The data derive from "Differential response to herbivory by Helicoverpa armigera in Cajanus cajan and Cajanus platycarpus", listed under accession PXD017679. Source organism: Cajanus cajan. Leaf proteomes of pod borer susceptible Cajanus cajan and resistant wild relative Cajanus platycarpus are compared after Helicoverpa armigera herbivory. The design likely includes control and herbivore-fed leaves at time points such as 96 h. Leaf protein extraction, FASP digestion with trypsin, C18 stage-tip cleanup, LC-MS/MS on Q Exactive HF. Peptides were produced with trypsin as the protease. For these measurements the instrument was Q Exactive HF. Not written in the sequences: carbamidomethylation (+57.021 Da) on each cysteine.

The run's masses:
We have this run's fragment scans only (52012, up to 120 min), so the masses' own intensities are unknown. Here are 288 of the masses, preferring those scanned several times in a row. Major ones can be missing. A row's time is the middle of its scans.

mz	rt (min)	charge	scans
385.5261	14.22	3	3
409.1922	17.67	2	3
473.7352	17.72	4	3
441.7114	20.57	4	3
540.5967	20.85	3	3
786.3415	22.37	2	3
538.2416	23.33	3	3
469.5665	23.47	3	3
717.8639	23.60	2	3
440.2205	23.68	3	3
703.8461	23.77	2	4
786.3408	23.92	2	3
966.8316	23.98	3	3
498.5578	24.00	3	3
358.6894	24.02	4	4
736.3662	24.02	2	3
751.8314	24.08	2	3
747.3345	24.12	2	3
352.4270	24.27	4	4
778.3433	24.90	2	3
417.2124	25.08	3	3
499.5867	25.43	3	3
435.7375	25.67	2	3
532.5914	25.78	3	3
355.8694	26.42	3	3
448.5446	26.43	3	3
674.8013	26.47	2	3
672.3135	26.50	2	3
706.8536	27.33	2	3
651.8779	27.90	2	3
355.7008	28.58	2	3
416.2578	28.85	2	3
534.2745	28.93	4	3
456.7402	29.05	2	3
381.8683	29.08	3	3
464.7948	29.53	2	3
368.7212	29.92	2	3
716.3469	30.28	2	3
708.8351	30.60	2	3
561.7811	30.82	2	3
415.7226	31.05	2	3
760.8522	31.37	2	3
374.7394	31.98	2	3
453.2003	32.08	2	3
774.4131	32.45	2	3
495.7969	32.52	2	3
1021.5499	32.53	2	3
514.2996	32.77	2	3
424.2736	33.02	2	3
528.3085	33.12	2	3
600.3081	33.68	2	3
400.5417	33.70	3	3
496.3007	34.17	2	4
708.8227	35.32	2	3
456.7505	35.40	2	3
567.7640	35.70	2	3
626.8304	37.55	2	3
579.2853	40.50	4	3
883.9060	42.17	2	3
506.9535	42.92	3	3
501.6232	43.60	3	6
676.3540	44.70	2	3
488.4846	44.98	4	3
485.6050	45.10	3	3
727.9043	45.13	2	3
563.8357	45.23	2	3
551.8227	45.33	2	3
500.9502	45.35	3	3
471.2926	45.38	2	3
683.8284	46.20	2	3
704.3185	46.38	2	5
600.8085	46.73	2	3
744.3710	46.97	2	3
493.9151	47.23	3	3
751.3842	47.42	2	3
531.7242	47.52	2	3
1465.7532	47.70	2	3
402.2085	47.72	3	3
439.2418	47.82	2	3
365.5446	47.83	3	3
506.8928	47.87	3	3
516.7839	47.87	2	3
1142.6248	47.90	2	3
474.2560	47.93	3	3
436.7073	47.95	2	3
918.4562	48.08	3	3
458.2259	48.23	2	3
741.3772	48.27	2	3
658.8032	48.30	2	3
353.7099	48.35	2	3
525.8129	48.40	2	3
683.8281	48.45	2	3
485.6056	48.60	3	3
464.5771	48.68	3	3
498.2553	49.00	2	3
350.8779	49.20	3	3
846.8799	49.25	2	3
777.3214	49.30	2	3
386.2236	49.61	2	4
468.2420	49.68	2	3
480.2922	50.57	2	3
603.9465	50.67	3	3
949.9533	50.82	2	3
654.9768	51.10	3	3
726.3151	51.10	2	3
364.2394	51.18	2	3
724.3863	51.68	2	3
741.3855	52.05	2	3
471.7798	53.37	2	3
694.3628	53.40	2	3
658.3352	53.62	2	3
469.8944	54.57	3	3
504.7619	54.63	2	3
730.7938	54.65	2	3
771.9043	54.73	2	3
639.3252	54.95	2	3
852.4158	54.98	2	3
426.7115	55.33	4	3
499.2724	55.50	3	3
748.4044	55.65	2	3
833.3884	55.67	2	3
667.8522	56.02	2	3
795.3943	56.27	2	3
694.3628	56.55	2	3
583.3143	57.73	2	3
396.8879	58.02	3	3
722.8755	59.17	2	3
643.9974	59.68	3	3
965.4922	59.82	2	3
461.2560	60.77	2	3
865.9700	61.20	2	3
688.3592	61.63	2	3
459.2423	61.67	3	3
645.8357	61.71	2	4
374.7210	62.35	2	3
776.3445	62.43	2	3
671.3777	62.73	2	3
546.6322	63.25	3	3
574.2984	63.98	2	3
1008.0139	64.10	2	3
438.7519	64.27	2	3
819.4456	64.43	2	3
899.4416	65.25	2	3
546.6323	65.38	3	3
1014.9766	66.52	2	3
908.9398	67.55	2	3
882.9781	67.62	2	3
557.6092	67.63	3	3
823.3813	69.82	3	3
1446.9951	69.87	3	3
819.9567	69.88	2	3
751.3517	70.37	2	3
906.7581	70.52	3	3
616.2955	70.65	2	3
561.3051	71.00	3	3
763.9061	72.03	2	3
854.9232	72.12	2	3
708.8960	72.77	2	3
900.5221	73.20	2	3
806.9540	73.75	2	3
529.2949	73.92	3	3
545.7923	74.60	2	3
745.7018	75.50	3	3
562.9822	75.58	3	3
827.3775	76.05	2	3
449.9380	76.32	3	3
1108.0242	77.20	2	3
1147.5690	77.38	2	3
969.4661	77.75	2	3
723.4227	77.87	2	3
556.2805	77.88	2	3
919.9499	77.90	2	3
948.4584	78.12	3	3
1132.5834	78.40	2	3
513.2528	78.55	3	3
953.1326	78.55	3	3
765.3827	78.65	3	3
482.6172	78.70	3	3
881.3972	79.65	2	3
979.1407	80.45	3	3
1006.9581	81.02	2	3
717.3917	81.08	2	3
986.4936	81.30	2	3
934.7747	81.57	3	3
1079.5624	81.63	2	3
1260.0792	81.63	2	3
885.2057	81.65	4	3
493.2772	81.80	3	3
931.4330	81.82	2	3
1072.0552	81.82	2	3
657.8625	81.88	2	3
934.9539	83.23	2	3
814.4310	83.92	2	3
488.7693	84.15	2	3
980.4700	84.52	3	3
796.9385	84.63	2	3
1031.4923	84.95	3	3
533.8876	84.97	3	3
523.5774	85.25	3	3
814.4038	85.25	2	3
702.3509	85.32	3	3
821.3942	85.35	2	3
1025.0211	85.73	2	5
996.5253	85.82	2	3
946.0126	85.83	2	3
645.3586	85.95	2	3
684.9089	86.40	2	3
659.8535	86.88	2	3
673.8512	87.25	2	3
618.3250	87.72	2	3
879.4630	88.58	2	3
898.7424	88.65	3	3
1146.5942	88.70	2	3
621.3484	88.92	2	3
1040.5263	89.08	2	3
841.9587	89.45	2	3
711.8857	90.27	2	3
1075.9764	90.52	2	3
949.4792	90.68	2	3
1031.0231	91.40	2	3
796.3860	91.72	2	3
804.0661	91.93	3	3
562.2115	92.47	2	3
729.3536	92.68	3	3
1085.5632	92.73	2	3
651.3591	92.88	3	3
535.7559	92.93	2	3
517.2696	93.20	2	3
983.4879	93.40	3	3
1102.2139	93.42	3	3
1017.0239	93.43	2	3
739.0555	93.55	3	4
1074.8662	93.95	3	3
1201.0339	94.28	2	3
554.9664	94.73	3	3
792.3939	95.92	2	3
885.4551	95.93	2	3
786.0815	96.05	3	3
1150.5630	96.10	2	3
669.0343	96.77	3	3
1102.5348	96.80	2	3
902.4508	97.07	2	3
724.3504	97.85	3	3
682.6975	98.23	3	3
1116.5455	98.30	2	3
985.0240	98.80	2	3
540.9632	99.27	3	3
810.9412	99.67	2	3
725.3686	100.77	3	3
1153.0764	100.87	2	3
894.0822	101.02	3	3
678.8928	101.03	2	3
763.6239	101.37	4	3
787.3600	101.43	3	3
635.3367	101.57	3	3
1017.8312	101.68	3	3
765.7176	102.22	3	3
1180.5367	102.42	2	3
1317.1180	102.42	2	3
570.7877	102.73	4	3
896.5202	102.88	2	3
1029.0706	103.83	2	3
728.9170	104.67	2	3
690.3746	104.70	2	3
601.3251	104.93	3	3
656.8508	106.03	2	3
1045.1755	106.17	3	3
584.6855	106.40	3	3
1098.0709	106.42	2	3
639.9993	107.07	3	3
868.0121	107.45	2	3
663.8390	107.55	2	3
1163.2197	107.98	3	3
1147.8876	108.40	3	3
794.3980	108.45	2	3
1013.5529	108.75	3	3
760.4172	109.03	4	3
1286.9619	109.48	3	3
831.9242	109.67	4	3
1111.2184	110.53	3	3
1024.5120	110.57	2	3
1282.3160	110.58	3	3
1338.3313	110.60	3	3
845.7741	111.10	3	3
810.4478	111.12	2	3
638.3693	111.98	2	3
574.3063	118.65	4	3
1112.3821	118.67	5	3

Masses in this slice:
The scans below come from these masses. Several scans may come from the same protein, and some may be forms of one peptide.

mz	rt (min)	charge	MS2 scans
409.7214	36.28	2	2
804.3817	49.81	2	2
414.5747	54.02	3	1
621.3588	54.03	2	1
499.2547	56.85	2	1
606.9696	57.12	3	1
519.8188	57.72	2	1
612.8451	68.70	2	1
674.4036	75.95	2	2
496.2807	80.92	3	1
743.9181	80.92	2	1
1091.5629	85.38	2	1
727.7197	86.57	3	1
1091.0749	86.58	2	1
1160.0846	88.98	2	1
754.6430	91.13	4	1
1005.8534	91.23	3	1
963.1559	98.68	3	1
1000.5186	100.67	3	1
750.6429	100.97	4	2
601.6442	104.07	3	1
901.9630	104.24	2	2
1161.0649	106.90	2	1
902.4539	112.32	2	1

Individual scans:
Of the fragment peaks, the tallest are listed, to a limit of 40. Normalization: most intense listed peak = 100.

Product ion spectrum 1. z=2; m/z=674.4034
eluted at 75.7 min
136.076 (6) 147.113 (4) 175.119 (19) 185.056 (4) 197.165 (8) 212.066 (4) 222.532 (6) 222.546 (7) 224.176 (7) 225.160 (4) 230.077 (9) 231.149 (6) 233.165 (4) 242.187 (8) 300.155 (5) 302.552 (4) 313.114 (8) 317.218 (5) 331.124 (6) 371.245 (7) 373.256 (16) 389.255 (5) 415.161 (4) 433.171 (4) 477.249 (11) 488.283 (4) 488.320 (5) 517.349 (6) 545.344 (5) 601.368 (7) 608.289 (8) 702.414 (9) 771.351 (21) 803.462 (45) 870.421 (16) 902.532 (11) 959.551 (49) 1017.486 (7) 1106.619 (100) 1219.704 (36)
Ranking: {"KLFGVTTLDVVR": "99%"}
Source protein: Malate dehydrogenase (KK1_014685, A0A151SWU6)
Peak annotations: 175.119 is y1; 224.176 is b2-H2O; 225.160 is b2-NH3; 242.187 is b2; 371.245 is b3-H2O; 373.256 is y3; 389.255 is b3; 488.283 is y4; 517.349 is a5; 545.344 is b5; 601.368 is y5; 702.414 is y6; 803.462 is y7; 902.532 is y8; 959.551 is y9; 1106.619 is y10; 1219.704 is y11
Likely also present: DNTFVYMCGLK [z=2] - 147.113 is y1; 230.077 is b2; 317.218 is y3; 331.124 is b3; 477.249 is y4; 608.289 is y5; 771.351 is y6; 870.421 is y7; 1017.486 is y8

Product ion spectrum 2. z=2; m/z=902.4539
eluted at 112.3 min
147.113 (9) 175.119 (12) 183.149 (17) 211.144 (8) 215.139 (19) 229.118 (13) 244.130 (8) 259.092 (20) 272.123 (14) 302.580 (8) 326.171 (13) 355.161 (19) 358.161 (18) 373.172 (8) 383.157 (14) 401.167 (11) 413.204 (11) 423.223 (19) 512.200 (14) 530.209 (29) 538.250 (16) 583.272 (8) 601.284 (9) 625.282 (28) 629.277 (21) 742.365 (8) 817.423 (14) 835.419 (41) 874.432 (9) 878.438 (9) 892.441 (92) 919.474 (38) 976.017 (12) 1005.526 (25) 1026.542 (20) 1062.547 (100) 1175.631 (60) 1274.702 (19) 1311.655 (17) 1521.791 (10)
Ranking: {"N[+0.9840]GVEEVLGLGPLSDFEK": "98%"}
Source protein: Malate dehydrogenase (KK1_014685, A0A151SWU6)
Peak annotations: 147.113 is y1; 183.149 is internal-PL-CO; 211.144 is internal-PL; 229.118 is internal-VE; 244.130 is a3; 259.092 is internal-EE; 272.123 is b3; 358.161 is internal-VEE; 373.172 is a4; 383.157 is b4-H2O; 401.167 is b4; 413.204 is internal-PLSD; 423.223 is y3; 512.200 is b5-H2O; 530.209 is b5; 538.250 is y4; 601.284 is a6; 625.282 is y5; 629.277 is b6; 742.365 is b7; 835.419 is y7; 874.432 is y8-H2O; 892.441 is y8; 1005.526 is y9; 1062.547 is y10; 1175.631 is y11; 1274.702 is y12

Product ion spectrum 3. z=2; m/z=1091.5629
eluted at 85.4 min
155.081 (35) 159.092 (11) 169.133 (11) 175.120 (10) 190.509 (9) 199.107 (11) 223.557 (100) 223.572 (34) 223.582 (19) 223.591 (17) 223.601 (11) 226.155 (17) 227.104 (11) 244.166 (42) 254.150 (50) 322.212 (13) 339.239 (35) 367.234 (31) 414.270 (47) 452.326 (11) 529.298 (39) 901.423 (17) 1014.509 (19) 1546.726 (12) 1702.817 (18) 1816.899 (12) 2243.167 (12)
Ranking: {"GPVLLSDSSQALLNEEN[+0.9840]GLPK": "90%"}
Source protein: Diphosphomevalonate decarboxylase (KK1_008346, A0A151TQ60)
Peak annotations: 155.081 is b2; 226.155 is a3; 244.166 is y2; 254.150 is b3; 339.239 is y3-H2O; 367.234 is b4; 414.270 is y4; 529.298 is y5; 901.423 is y8; 1014.509 is y9; 1702.817 is y16

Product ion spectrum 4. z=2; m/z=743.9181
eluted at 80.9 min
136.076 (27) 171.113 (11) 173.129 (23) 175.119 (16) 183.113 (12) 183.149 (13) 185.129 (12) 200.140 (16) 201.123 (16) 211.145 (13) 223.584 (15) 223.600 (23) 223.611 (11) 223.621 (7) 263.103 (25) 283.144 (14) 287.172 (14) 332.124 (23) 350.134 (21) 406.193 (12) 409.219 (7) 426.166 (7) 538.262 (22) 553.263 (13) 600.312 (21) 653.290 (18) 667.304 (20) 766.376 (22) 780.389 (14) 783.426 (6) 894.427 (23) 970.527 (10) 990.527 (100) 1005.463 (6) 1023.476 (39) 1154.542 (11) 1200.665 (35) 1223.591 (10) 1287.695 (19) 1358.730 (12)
Ranking: {"KASPLPILNFSGDK": "99%"}
Source protein: Large ribosomal subunit protein uL4c (KK1_007140, A0A151U5D6)
Peak annotations: 183.113 is b2-NH3; 200.140 is b2; 287.172 is b3; 406.193 is y4; 553.263 is y5; 667.304 is y6; 780.389 is y7; 990.527 is y9; 1200.665 is y11; 1287.695 is y12; 1358.730 is y13

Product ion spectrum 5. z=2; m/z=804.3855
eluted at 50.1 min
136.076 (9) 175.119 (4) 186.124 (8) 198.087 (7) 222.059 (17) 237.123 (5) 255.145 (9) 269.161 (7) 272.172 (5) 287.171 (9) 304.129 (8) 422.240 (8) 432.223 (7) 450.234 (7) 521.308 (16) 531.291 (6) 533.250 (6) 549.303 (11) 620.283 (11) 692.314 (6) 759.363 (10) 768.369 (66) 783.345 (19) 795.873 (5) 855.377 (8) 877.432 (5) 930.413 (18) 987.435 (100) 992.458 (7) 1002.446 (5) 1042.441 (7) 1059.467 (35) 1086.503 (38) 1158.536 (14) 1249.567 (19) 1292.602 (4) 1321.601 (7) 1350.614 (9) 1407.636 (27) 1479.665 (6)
Ranking: none found

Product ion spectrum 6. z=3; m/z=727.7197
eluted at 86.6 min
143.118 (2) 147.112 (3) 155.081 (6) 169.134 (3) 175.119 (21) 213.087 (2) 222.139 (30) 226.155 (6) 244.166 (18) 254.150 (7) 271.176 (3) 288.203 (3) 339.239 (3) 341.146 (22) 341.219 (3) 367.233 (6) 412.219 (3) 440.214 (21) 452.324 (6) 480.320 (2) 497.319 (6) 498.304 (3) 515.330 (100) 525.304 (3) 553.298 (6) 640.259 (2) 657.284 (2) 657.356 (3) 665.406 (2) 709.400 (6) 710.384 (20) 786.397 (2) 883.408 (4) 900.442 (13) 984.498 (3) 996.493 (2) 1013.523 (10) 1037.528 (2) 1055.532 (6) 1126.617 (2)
Relative to scan 3, this peptide measures about 0.97 Da lighter. Shared peaks include scan 3's b2, b3, b4 and y2. Moved by the same mass: scan 3's y8 to 900.442, y9 to 1013.523.
Ranking: {"GPVLLSDSSQALLNEENGLPK": "99%"}
Source protein: Diphosphomevalonate decarboxylase (KK1_008346, A0A151TQ60)
Peak annotations: 147.112 is y1; 155.081 is b2; 226.155 is a3; 244.166 is y2; 254.150 is b3; 339.239 is y3-H2O; 341.219 is internal-LLN; 367.233 is b4; 452.324 is a5; 480.320 is b5; 657.356 is y6; 786.397 is y7; 883.408 is y8-NH3; 900.442 is y8; 984.498 is b10; 996.493 is y9-NH3; 1013.523 is y9; 1037.528 is b11-H2O; 1055.532 is b11; 1126.617 is y10

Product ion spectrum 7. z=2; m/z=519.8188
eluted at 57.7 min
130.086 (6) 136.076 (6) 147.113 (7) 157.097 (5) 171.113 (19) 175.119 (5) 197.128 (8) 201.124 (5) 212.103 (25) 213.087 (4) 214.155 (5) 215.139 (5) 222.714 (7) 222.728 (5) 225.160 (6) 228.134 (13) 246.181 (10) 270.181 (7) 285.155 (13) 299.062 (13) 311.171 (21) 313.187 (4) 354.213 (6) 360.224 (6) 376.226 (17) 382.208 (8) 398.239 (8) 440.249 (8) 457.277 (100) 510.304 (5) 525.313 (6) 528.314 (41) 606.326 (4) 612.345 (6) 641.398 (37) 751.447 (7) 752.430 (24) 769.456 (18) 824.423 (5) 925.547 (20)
Ranking: {"IGVQLAPNVK": "99%"}
Source protein: Zinc metalloprotease slr1821 family (KK1_030053, A0A151S0E1)
Peak annotations: 130.086 is y1-NH3; 147.113 is y1; 157.097 is internal-GV; 171.113 is b2; 212.103 is internal-PN; 228.134 is internal-VQ; 246.181 is y2; 270.181 is b3; 285.155 is internal-GVQ; 311.171 is internal-PNV; 313.187 is internal-QLA; 360.224 is y3; 382.208 is internal-APNV; 398.239 is b4; 440.249 is y4-NH3; 457.277 is y4; 528.314 is y5; 641.398 is y6; 752.430 is y7-NH3; 769.456 is y7; 925.547 is y9

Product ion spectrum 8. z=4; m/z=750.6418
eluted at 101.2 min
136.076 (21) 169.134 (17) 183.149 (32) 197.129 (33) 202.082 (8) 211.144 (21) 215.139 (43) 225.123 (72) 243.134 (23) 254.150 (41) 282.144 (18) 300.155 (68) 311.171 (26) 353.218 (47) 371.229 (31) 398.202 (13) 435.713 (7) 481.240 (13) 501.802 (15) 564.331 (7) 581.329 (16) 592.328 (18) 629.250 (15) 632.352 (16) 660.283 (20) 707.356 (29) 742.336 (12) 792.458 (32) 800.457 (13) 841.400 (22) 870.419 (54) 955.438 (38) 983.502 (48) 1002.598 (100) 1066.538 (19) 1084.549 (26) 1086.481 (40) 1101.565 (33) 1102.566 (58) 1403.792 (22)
Ranking: {"YCPHALVNMISNPVNSTVPIAAEVFKK": "90%"}
Source protein: Malate dehydrogenase (KK1_014685, A0A151SWU6)
Peak annotations: 136.076 is immonium Y; 282.144 is internal-AEV-H2O; 300.155 is internal-AEV; 311.171 is internal-NPV; 353.218 is internal-PIAA; 398.202 is internal-SNPV; 501.802 is y9++; 581.329 is internal-PIAAEV; 629.250 is b5; 632.352 is internal-PHALVN; 742.336 is b6; 792.458 is y7; 800.457 is y15++; 841.400 is b7; 955.438 is b8; 1002.598 is y9; 1086.481 is b9; 1403.792 is y13

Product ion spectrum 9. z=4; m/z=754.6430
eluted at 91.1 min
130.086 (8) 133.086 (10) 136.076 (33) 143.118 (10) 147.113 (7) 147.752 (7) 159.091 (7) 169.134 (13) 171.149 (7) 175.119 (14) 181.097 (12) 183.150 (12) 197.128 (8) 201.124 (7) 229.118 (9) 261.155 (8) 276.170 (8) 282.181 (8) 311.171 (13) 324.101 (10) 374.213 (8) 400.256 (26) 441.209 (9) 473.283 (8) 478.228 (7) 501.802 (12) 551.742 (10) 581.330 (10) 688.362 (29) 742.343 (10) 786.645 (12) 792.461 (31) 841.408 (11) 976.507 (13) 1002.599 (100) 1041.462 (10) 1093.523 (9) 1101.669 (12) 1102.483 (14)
Against scan 8, the neutral mass is about 16.00 Da heavier. The peaks in common include that scan's b6, b7, y7, y9 and y9++. Shifted by that mass: scan 8's b9 to 1102.483.
Ranking: {"YCPHALVNM[+15.9949]ISNPVNSTVPIAAEVFKK": "90%"}
Source protein: Malate dehydrogenase (KK1_014685, A0A151SWU6)
Peak annotations: 130.086 is y1-NH3; 136.076 is immonium Y; 147.113 is y1; 169.134 is internal-PV-CO; 197.128 is internal-PV; 201.124 is internal-IS; 229.118 is internal-EV; 276.170 is internal-FK; 282.181 is internal-PIA; 311.171 is internal-NPV; 324.101 is b2; 478.228 is b8++; 501.802 is y9++; 551.742 is b9++; 581.330 is internal-PIAAEV; 742.343 is b6; 792.461 is y7; 841.408 is b7; 1002.599 is y9; 1101.669 is y10; 1102.483 is b9

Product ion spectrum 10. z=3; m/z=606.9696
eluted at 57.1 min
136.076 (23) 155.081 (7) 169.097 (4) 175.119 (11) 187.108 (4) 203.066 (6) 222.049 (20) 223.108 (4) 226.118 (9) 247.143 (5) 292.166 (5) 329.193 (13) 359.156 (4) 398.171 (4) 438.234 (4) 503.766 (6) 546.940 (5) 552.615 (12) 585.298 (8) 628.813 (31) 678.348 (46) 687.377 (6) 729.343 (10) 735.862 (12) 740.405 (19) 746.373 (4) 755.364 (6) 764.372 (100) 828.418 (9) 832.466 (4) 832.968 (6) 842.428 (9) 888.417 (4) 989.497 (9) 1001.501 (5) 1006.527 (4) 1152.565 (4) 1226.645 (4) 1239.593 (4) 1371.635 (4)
Ranking: {"YKGDVSYFICTRPGR": "99%"}
Source protein: Diphosphomevalonate decarboxylase (KK1_008346, A0A151TQ60)
Peak annotations: 136.076 is immonium Y; 155.081 is internal-PG; 169.097 is internal-VS-H2O; 175.119 is y1; 187.108 is internal-VS; 292.166 is b2; 329.193 is y3; 359.156 is internal-GDVS; 398.171 is internal-SYF; 503.766 is y8++; 552.615 is y14+++; 585.298 is y9++; 628.813 is y10++; 678.348 is y11++; 729.343 is y6-NH3; 735.862 is y12++; 746.373 is y6; 755.364 is y13-H2O++; 764.372 is y13++; 828.418 is y14++; 842.428 is y7-NH3; 989.497 is y8-NH3; 1006.527 is y8; 1152.565 is y9-NH3; 1239.593 is y10-NH3

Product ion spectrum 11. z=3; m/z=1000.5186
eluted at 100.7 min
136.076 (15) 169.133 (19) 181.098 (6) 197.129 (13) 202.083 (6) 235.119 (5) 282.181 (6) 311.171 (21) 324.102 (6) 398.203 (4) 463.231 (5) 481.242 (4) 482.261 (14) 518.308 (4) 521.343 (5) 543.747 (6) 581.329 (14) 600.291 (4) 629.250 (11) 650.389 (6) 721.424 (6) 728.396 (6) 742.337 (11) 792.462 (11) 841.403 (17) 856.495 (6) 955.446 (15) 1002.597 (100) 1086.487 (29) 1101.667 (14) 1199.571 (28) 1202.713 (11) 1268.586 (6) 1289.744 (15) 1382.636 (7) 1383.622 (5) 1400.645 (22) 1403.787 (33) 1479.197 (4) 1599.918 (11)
The same neutral mass as scan 8, in a different charge state. Recurring here: that scan's b5, b6, b7, b8, b9, y7, y9 and y13.
Ranking: {"YCPHALVNMISNPVNSTVPIAAEVFKK": "99%"}
Source protein: Malate dehydrogenase (KK1_014685, A0A151SWU6)
Peak annotations: 136.076 is immonium Y; 169.133 is internal-PV-CO; 197.129 is internal-PV; 202.083 is internal-SN; 235.119 is internal-PH; 282.181 is internal-PIA; 311.171 is internal-NPV; 324.102 is b2; 398.203 is internal-SNPV; 482.261 is internal-PIAAE; 518.308 is internal-PHALV; 521.343 is y4; 543.747 is b9++; 581.329 is internal-PIAAEV; 600.291 is b10++; 629.250 is b5; 650.389 is y5; 721.424 is y6; 742.337 is b6; 792.462 is y7; 841.403 is b7; 955.446 is b8; 1002.597 is y9; 1086.487 is b9; 1101.667 is y10; 1199.571 is b10; 1202.713 is y11; 1268.586 is b11-H2O; 1289.744 is y12; 1382.636 is b12-H2O; 1383.622 is b12-NH3; 1400.645 is b12; 1403.787 is y13; 1599.918 is y15

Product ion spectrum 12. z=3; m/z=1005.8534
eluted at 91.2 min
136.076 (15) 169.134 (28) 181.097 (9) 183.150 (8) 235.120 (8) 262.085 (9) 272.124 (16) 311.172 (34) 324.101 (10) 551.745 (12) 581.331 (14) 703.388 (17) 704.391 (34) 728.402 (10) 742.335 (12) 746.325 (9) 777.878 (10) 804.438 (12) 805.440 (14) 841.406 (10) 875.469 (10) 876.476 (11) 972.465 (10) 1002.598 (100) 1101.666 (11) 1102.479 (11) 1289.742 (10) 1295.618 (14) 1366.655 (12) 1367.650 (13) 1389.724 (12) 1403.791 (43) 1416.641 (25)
The same neutral mass as scan 9, at another charge and at about the same time. The peaks in common include scan 9's b2, b6, b7, b9, b9++, y9 and y10.
Ranking: {"YCPHALVNM[+15.9949]ISNPVNSTVPIAAEVFKK": "90%"}
Source protein: Malate dehydrogenase (KK1_014685, A0A151SWU6)
Peak annotations: 136.076 is immonium Y; 235.120 is internal-PH; 262.085 is internal-NM[+15.9949]; 272.124 is internal-AAE; 311.172 is internal-NPV; 324.101 is b2; 551.745 is b9++; 581.331 is internal-PIAAEV; 704.391 is y6-NH3; 742.335 is b6; 841.406 is b7; 1002.598 is y9; 1101.666 is y10; 1102.479 is b9; 1289.742 is y12; 1403.791 is y13; 1416.641 is b12

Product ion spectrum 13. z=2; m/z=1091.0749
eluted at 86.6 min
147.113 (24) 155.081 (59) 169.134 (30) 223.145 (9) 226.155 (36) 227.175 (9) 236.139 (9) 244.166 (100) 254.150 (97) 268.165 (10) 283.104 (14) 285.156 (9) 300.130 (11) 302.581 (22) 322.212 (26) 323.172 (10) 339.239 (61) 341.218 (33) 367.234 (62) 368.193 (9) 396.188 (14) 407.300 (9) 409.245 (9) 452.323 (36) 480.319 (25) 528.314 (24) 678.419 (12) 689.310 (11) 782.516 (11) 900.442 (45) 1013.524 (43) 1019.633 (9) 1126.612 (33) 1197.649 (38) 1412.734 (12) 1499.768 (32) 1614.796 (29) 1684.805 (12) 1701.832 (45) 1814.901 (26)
Same neutral mass as scan 6, at another charge and at about the same time. Shared peaks include that scan's b3, b4, b5, y1, y2, y8, y9 and y10.
Ranking: {"GPVLLSDSSQALLNEENGLPK": "99%"}
Source protein: Diphosphomevalonate decarboxylase (KK1_008346, A0A151TQ60)
Peak annotations: 147.113 is y1; 155.081 is b2; 226.155 is a3; 227.175 is internal-LL; 236.139 is b3-H2O; 244.166 is y2; 254.150 is b3; 268.165 is internal-GLP; 285.156 is internal-NGL; 339.239 is y3-H2O; 341.218 is internal-LLN; 367.234 is b4; 452.323 is a5; 480.319 is b5; 528.314 is y5; 900.442 is y8; 1013.524 is y9; 1126.612 is y10; 1197.649 is y11; 1412.734 is y13; 1499.768 is y14; 1614.796 is y15; 1684.805 is y16-NH3; 1701.832 is y16; 1814.901 is y17

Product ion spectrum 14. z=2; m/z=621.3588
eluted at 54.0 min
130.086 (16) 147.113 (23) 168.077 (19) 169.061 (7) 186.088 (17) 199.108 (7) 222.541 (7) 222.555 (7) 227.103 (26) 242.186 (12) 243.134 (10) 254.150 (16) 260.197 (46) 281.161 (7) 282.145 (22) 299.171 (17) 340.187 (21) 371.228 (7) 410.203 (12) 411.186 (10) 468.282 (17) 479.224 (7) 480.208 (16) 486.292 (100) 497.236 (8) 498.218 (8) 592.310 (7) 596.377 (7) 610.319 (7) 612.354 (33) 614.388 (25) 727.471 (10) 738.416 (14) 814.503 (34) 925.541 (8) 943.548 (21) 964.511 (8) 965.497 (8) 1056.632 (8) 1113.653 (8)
Ranking: {"QGLESLKPELK": "99%"}
Source protein: Malate dehydrogenase (KK1_014685, A0A151SWU6)
Peak annotations: 130.086 is y1-NH3; 147.113 is y1; 168.077 is b2-H2O; 169.061 is b2-NH3; 186.088 is b2; 199.108 is internal-PE-CO; 227.103 is internal-PE; 242.186 is y2-H2O; 243.134 is internal-LE; 260.197 is y2; 281.161 is b3-H2O; 282.145 is b3-NH3; 299.171 is b3; 340.187 is internal-PEL; 371.228 is y3-H2O; 410.203 is b4-H2O; 411.186 is b4-NH3; 468.282 is y4-H2O; 486.292 is y4; 497.236 is b5-H2O; 498.218 is b5-NH3; 596.377 is y5-H2O; 610.319 is b6-H2O; 612.354 is p-H2O++; 614.388 is y5; 727.471 is y6; 738.416 is b7-H2O; 814.503 is y7; 925.541 is y8-H2O; 943.548 is y8; 964.511 is b9-H2O; 965.497 is b9-NH3; 1056.632 is y9; 1113.653 is y10

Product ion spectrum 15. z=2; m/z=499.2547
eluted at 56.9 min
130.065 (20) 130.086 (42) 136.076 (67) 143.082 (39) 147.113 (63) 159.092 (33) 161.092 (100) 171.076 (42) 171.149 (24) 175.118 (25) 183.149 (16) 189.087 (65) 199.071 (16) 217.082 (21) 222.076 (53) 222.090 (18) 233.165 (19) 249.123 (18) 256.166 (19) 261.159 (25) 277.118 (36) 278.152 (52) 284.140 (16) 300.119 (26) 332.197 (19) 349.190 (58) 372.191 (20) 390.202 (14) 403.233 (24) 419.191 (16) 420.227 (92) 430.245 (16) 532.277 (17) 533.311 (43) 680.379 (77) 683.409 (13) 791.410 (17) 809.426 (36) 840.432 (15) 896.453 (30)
Ranking: {"TSEFIAAMK": "99%"}
Source protein: Large ribosomal subunit protein uL4c (KK1_007140, A0A151U5D6)
Peak annotations: 130.086 is y1-NH3; 143.082 is internal-AA; 147.113 is y1; 161.092 is a2; 171.076 is b2-H2O; 189.087 is b2; 199.071 is internal-SE-H2O; 217.082 is internal-SE; 233.165 is internal-FI-CO; 249.123 is internal-EF-CO; 256.166 is internal-IAA; 261.159 is internal-FI; 277.118 is internal-EF; 278.152 is y2; 300.119 is b3-H2O; 332.197 is internal-FIA; 349.190 is y3; 372.191 is internal-EFI-H2O; 390.202 is internal-EFI; 403.233 is internal-FIAA; 420.227 is y4; 533.311 is y5; 680.379 is y6; 791.410 is y7-H2O; 809.426 is y7; 896.453 is y8

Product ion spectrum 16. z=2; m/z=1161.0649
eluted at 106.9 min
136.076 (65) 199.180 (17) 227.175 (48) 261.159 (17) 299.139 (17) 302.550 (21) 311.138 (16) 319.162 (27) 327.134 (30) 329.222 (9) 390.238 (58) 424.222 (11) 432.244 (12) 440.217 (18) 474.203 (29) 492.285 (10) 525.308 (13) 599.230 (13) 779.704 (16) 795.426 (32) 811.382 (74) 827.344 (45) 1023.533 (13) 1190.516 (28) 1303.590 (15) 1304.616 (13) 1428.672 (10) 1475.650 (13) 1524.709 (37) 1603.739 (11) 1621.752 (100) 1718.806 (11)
Ranking: {"LLYYFPPSSDDLDSYIIGDK": "90%"}
Source protein: Diphosphomevalonate decarboxylase (KK1_008346, A0A151TQ60)
Peak annotations: 136.076 is immonium Y; 199.180 is a2; 227.175 is b2; 299.139 is internal-YY-CO; 311.138 is internal-YF; 319.162 is y3; 327.134 is internal-YY; 390.238 is b3; 432.244 is y4; 440.217 is internal-LYY; 474.203 is internal-YYF; 599.230 is internal-PPSSDD; 795.426 is y7; 811.382 is y15++; 1023.533 is y9; 1524.709 is y14; 1603.739 is y15-H2O; 1621.752 is y15

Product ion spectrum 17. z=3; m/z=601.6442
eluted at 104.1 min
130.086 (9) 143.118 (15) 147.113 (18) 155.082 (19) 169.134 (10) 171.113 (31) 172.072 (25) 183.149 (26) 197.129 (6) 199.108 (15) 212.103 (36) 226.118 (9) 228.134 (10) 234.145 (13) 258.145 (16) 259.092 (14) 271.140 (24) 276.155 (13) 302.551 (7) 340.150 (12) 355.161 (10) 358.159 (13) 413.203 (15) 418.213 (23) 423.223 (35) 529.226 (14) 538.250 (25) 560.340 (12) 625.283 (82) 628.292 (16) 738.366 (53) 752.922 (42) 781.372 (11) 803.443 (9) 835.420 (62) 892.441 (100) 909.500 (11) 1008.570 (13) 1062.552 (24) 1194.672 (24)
Compared with scan 2, this peptide measures about 0.98 Da lighter. Recurring here: that scan's y1, y3, y4, y5, y7, y8 and y10. Shifted by that mass: that scan's b3 to 271.140, b5 to 529.226, b6 to 628.292.
Ranking: {"NGVEEVLGLGPLSDFEK": "99%"}
Source protein: Malate dehydrogenase (KK1_014685, A0A151SWU6)
Peak annotations: 130.086 is y1-NH3; 143.118 is internal-LG-CO; 147.113 is y1; 155.082 is internal-GP; 171.113 is internal-LG; 172.072 is b2; 228.134 is internal-GLG; 258.145 is y2-H2O; 259.092 is internal-EE; 271.140 is b3; 276.155 is y2; 340.150 is internal-VEE-H2O; 358.159 is internal-VEE; 413.203 is internal-PLSD; 418.213 is y7++; 423.223 is y3; 529.226 is b5; 538.250 is y4; 625.283 is y5; 628.292 is b6; 738.366 is y6; 781.372 is b8-NH3; 835.420 is y7; 892.441 is y8; 1062.552 is y10

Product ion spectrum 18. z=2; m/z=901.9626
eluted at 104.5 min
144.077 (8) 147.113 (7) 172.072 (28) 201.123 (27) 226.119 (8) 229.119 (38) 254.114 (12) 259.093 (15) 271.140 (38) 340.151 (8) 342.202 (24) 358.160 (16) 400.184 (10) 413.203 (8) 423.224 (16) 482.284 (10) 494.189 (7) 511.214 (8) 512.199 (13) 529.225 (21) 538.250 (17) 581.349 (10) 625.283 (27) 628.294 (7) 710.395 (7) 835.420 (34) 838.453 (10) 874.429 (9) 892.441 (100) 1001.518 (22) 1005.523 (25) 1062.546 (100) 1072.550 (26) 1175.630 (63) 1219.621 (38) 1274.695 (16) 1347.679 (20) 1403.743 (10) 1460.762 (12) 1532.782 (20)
Same neutral mass as scan 17, at another charge and at about the same time. Recurring here: scan 17's b6, y1, y3, y4, y5, y7, y8 and y10.
Ranking: {"NGVEEVLGLGPLSDFEK": "99%"}
Source protein: Malate dehydrogenase (KK1_014685, A0A151SWU6)
Peak annotations: 144.077 is a2; 147.113 is y1; 172.072 is b2; 201.123 is internal-LS; 229.119 is internal-VE; 254.114 is b3-NH3; 259.093 is internal-EE; 271.140 is b3; 340.151 is internal-VEE-H2O; 342.202 is internal-EVL; 358.160 is internal-VEE; 400.184 is b4; 413.203 is internal-PLSD; 423.224 is y3; 511.214 is b5-H2O; 512.199 is b5-NH3; 529.225 is b5; 538.250 is y4; 625.283 is y5; 628.294 is b6; 835.420 is y7; 874.429 is y8-H2O; 892.441 is y8; 1005.523 is y9; 1062.546 is y10; 1175.630 is y11; 1274.695 is y12; 1403.743 is y13; 1532.782 is y14

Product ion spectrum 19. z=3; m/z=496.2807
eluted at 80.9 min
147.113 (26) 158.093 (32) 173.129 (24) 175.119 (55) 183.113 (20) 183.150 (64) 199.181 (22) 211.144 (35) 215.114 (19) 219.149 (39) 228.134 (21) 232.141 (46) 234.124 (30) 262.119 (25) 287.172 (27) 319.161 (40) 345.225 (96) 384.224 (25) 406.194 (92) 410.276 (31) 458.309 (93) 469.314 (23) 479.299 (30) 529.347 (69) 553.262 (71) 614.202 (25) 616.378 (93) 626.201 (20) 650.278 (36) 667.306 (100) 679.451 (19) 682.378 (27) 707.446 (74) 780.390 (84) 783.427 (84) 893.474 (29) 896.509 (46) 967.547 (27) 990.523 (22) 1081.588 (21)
The same neutral mass as scan 4, in a different charge state and at about the same time. Shared peaks include that scan's b3, y4, y5, y6, y7 and y9.
Ranking: {"KASPLPILNFSGDK": "99%"}
Source protein: Large ribosomal subunit protein uL4c (KK1_007140, A0A151U5D6)
Peak annotations: 147.113 is y1; 183.113 is b2-NH3; 183.150 is internal-PL-CO; 211.144 is internal-PL; 228.134 is internal-LN; 234.124 is internal-NF-CO; 262.119 is internal-NF; 287.172 is b3; 319.161 is y3; 345.225 is b7-H2O++; 384.224 is b4; 406.194 is y4; 479.299 is b5-H2O; 553.262 is y5; 650.278 is y6-NH3; 667.306 is y6; 679.451 is a7; 707.446 is b7; 780.390 is y7; 893.474 is y8; 990.523 is y9

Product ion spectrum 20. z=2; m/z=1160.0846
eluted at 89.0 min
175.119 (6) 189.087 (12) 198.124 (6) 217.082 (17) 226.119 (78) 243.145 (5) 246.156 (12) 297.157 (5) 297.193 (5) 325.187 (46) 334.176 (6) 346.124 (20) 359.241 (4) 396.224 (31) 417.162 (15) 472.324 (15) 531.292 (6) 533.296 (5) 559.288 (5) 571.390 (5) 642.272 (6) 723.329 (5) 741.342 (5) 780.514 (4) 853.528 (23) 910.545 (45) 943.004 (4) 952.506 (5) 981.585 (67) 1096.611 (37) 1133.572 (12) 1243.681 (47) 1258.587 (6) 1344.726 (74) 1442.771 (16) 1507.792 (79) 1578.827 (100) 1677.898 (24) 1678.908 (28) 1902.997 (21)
Ranking: {"SEEAPQVAYTFDAGPNAVLIAR": "99%"}
Source protein: Diphosphomevalonate decarboxylase (KK1_008346, A0A151TQ60)
Peak annotations: 175.119 is y1; 189.087 is a2; 198.124 is internal-PQ-CO; 217.082 is b2; 226.119 is internal-PQ; 246.156 is y2; 297.157 is internal-APQ; 325.187 is internal-PQV; 334.176 is internal-VAY; 346.124 is b3; 359.241 is y3; 396.224 is internal-APQV; 417.162 is b4; 472.324 is y4; 559.288 is internal-PQVAY; 571.390 is y5; 642.272 is b6; 723.329 is b7-H2O; 741.342 is b7; 853.528 is y8; 910.545 is y9; 943.004 is y18-H2O++; 981.585 is y10; 1096.611 is y11; 1243.681 is y12; 1344.726 is y13; 1507.792 is y14; 1578.827 is y15; 1677.898 is y16; 1678.908 is y16 M+1; 1902.997 is y18

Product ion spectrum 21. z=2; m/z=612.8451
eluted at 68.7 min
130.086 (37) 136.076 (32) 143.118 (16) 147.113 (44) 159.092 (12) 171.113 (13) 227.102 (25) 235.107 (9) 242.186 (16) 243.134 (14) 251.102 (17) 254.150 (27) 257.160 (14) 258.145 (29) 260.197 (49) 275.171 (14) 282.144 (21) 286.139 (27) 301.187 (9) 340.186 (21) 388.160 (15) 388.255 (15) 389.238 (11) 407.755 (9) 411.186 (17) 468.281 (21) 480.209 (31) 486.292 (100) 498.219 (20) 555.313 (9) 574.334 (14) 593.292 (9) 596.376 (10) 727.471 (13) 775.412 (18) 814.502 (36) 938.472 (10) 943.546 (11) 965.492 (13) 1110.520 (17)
Compared with scan 14, this peptide measures about 17.03 Da lighter. Shared peaks include scan 14's y1, y2, y4, y6, y7 and y8. Moved by the same mass: scan 14's b3 to 282.144.
Ranking: {"[-17.0265]-QGLESLKPELK": "99%"}
Source protein: Malate dehydrogenase (KK1_014685, A0A151SWU6)
Peak annotations: 130.086 is y1-NH3; 143.118 is internal-GL-CO; 147.113 is y1; 171.113 is internal-GL; 227.102 is internal-PE; 242.186 is y2-H2O; 243.134 is internal-LE; 254.150 is a3; 260.197 is y2; 282.144 is b3; 340.186 is internal-PEL; 389.238 is y3; 407.755 is y7++; 411.186 is b4; 468.281 is y4-H2O; 480.209 is b5-H2O; 486.292 is y4; 498.219 is b5; 593.292 is b6-H2O; 596.376 is y5-H2O; 727.471 is y6; 814.502 is y7; 943.546 is y8; 965.492 is b9

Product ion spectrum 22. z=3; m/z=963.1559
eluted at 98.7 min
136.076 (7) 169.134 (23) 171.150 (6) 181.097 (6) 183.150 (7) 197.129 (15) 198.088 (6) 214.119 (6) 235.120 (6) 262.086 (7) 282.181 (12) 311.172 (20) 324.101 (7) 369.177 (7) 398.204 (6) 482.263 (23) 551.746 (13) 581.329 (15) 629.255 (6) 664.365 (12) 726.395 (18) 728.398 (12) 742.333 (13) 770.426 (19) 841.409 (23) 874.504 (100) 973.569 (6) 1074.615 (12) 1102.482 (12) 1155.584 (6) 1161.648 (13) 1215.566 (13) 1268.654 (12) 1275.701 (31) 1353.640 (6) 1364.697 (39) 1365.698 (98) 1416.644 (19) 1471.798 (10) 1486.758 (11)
Against scan 12, this peptide measures about 128.09 Da lighter. Recurring here: scan 12's b2, b6, b7, b9, b9++ and b12. Moved by the same mass: that scan's y9 to 874.504 (y8 here), y10 to 973.569 (y9 here), y12 to 1161.648 (y11 here), y13 to 1275.701 (y12 here).
Ranking: {"YCPHALVNM[+15.9949]ISNPVNSTVPIAAEVFK": "99%"}
Source protein: Malate dehydrogenase (KK1_014685, A0A151SWU6)
Peak annotations: 136.076 is immonium Y; 197.129 is y3++; 214.119 is internal-VN; 235.120 is internal-PH; 262.086 is internal-NM[+15.9949]; 282.181 is internal-PIA; 311.172 is internal-NPV; 324.101 is b2; 398.204 is internal-SNPV; 482.263 is internal-PIAAE; 551.746 is b9++; 581.329 is y11++; 629.255 is b5; 664.365 is y6; 742.333 is b6; 841.409 is b7; 874.504 is y8; 973.569 is y9; 1074.615 is y10; 1102.482 is b9; 1161.648 is y11; 1215.566 is b10; 1275.701 is y12; 1416.644 is b12; 1471.798 is y14

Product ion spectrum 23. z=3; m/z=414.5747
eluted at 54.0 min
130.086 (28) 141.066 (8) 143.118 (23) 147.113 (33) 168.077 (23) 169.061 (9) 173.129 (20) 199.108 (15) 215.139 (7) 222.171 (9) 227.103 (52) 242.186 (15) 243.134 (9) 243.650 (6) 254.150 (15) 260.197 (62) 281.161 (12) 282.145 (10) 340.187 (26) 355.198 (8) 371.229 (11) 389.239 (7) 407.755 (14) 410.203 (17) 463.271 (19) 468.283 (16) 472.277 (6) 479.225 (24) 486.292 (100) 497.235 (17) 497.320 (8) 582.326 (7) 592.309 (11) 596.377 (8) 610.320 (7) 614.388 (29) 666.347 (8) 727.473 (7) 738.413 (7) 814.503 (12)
Same neutral mass as scan 14, in a different charge state and at about the same time. The peaks in common include scan 14's y1, y2, y4, y5, y6 and y7.
Ranking: {"QGLESLKPELK": "99%"}
Source protein: Malate dehydrogenase (KK1_014685, A0A151SWU6)
Peak annotations: 130.086 is y1-NH3; 147.113 is y1; 168.077 is b2-H2O; 169.061 is b2-NH3; 199.108 is internal-PE-CO; 215.139 is internal-LE-CO; 227.103 is internal-PE; 242.186 is y2-H2O; 243.134 is internal-LE; 243.650 is y4++; 260.197 is y2; 281.161 is b3-H2O; 282.145 is b3-NH3; 340.187 is internal-PEL; 355.198 is internal-KPE; 371.229 is y3-H2O; 389.239 is y3; 407.755 is y7++; 410.203 is b4-H2O; 463.271 is y8-H2O++; 468.283 is y4-H2O; 472.277 is y8++; 486.292 is y4; 497.235 is b5-H2O; 596.377 is y5-H2O; 610.320 is b6-H2O; 614.388 is y5; 727.473 is y6; 738.413 is b7-H2O; 814.503 is y7

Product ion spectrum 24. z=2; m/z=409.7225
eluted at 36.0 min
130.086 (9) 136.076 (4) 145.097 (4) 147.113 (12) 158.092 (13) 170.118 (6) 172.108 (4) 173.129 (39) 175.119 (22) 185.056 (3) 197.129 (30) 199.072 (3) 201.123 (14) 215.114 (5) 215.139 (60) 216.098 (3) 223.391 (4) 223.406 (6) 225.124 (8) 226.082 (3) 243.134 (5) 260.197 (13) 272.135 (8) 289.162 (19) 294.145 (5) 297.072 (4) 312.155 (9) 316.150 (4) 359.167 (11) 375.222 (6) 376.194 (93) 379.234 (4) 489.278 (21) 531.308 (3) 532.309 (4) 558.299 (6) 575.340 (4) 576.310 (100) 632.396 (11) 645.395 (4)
Ranking: {"EISLSGGR": "95%"}
Source protein: Diphosphomevalonate decarboxylase (KK1_008346, A0A151TQ60)
Peak annotations: 158.092 is y1-NH3; 173.129 is internal-IS-CO; 175.119 is y1; 201.123 is internal-IS; 215.114 is y2-NH3; 215.139 is a2; 225.124 is b2-H2O; 243.134 is b2; 272.135 is y3-NH3; 289.162 is y3; 312.155 is b3-H2O; 359.167 is y4-NH3; 376.194 is y4; 489.278 is y5; 558.299 is y6-H2O; 576.310 is y6

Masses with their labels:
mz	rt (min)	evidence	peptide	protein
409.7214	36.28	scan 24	EISLSGGR	Diphosphomevalonate decarboxylase (A0A151TQ60)
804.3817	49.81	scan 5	no label	-
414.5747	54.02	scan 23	QGLESLKPELK	Malate dehydrogenase (A0A151SWU6)
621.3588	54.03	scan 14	QGLESLKPELK	Malate dehydrogenase (A0A151SWU6)
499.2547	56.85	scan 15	TSEFIAAMK	Large ribosomal subunit protein uL4c (A0A151U5D6)
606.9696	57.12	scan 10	YKGDVSYFICTRPGR	Diphosphomevalonate decarboxylase (A0A151TQ60)
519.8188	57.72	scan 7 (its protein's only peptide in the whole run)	IGVQLAPNVK	Zinc metalloprotease slr1821 family (A0A151S0E1) (rests on one peptide)
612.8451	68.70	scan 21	[-17.0265]-QGLESLKPELK	Malate dehydrogenase (A0A151SWU6)
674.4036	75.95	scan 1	KLFGVTTLDVVR	Malate dehydrogenase (A0A151SWU6)
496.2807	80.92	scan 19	KASPLPILNFSGDK	Large ribosomal subunit protein uL4c (A0A151U5D6)
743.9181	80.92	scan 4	KASPLPILNFSGDK	Large ribosomal subunit protein uL4c (A0A151U5D6)
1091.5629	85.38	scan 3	GPVLLSDSSQALLNEEN[+0.9840]GLPK	Diphosphomevalonate decarboxylase (A0A151TQ60)
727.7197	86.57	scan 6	GPVLLSDSSQALLNEENGLPK	Diphosphomevalonate decarboxylase (A0A151TQ60)
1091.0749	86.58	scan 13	GPVLLSDSSQALLNEENGLPK	Diphosphomevalonate decarboxylase (A0A151TQ60)
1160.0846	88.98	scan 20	SEEAPQVAYTFDAGPNAVLIAR	Diphosphomevalonate decarboxylase (A0A151TQ60)
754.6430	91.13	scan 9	YCPHALVNM[+15.9949]ISNPVNSTVPIAAEVFKK	Malate dehydrogenase (A0A151SWU6)
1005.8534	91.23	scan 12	YCPHALVNM[+15.9949]ISNPVNSTVPIAAEVFKK	Malate dehydrogenase (A0A151SWU6)
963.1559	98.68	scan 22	YCPHALVNM[+15.9949]ISNPVNSTVPIAAEVFK	Malate dehydrogenase (A0A151SWU6)
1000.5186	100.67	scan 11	YCPHALVNMISNPVNSTVPIAAEVFKK	Malate dehydrogenase (A0A151SWU6)
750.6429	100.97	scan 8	YCPHALVNMISNPVNSTVPIAAEVFKK	Malate dehydrogenase (A0A151SWU6)
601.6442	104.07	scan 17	NGVEEVLGLGPLSDFEK	Malate dehydrogenase (A0A151SWU6)
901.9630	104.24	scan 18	NGVEEVLGLGPLSDFEK	Malate dehydrogenase (A0A151SWU6)
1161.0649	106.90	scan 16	LLYYFPPSSDDLDSYIIGDK	Diphosphomevalonate decarboxylase (A0A151TQ60)
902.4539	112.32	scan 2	N[+0.9840]GVEEVLGLGPLSDFEK	Malate dehydrogenase (A0A151SWU6)

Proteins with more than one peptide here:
- Scans 1, 2, 8, 9, 11, 12, 14, 17, 18, 21, 22 and 23: 5 peptides of Malate dehydrogenase (KK1_014685, A0A151SWU6). These scans cover residues 135-161, 169-180 and 301-328 of its 340 residues.
- Scans 3, 6, 10, 13, 16, 20 and 24: 5 peptides of Diphosphomevalonate decarboxylase (KK1_008346, A0A151TQ60). These scans cover residues 74-81, 302-323, 335-354 and 386-421 of its 421 residues.
- Scans 4, 15 and 19: 2 peptides of Large ribosomal subunit protein uL4c (KK1_007140, A0A151U5D6). These scans cover residues 50-63 and 187-195 of its 282 residues.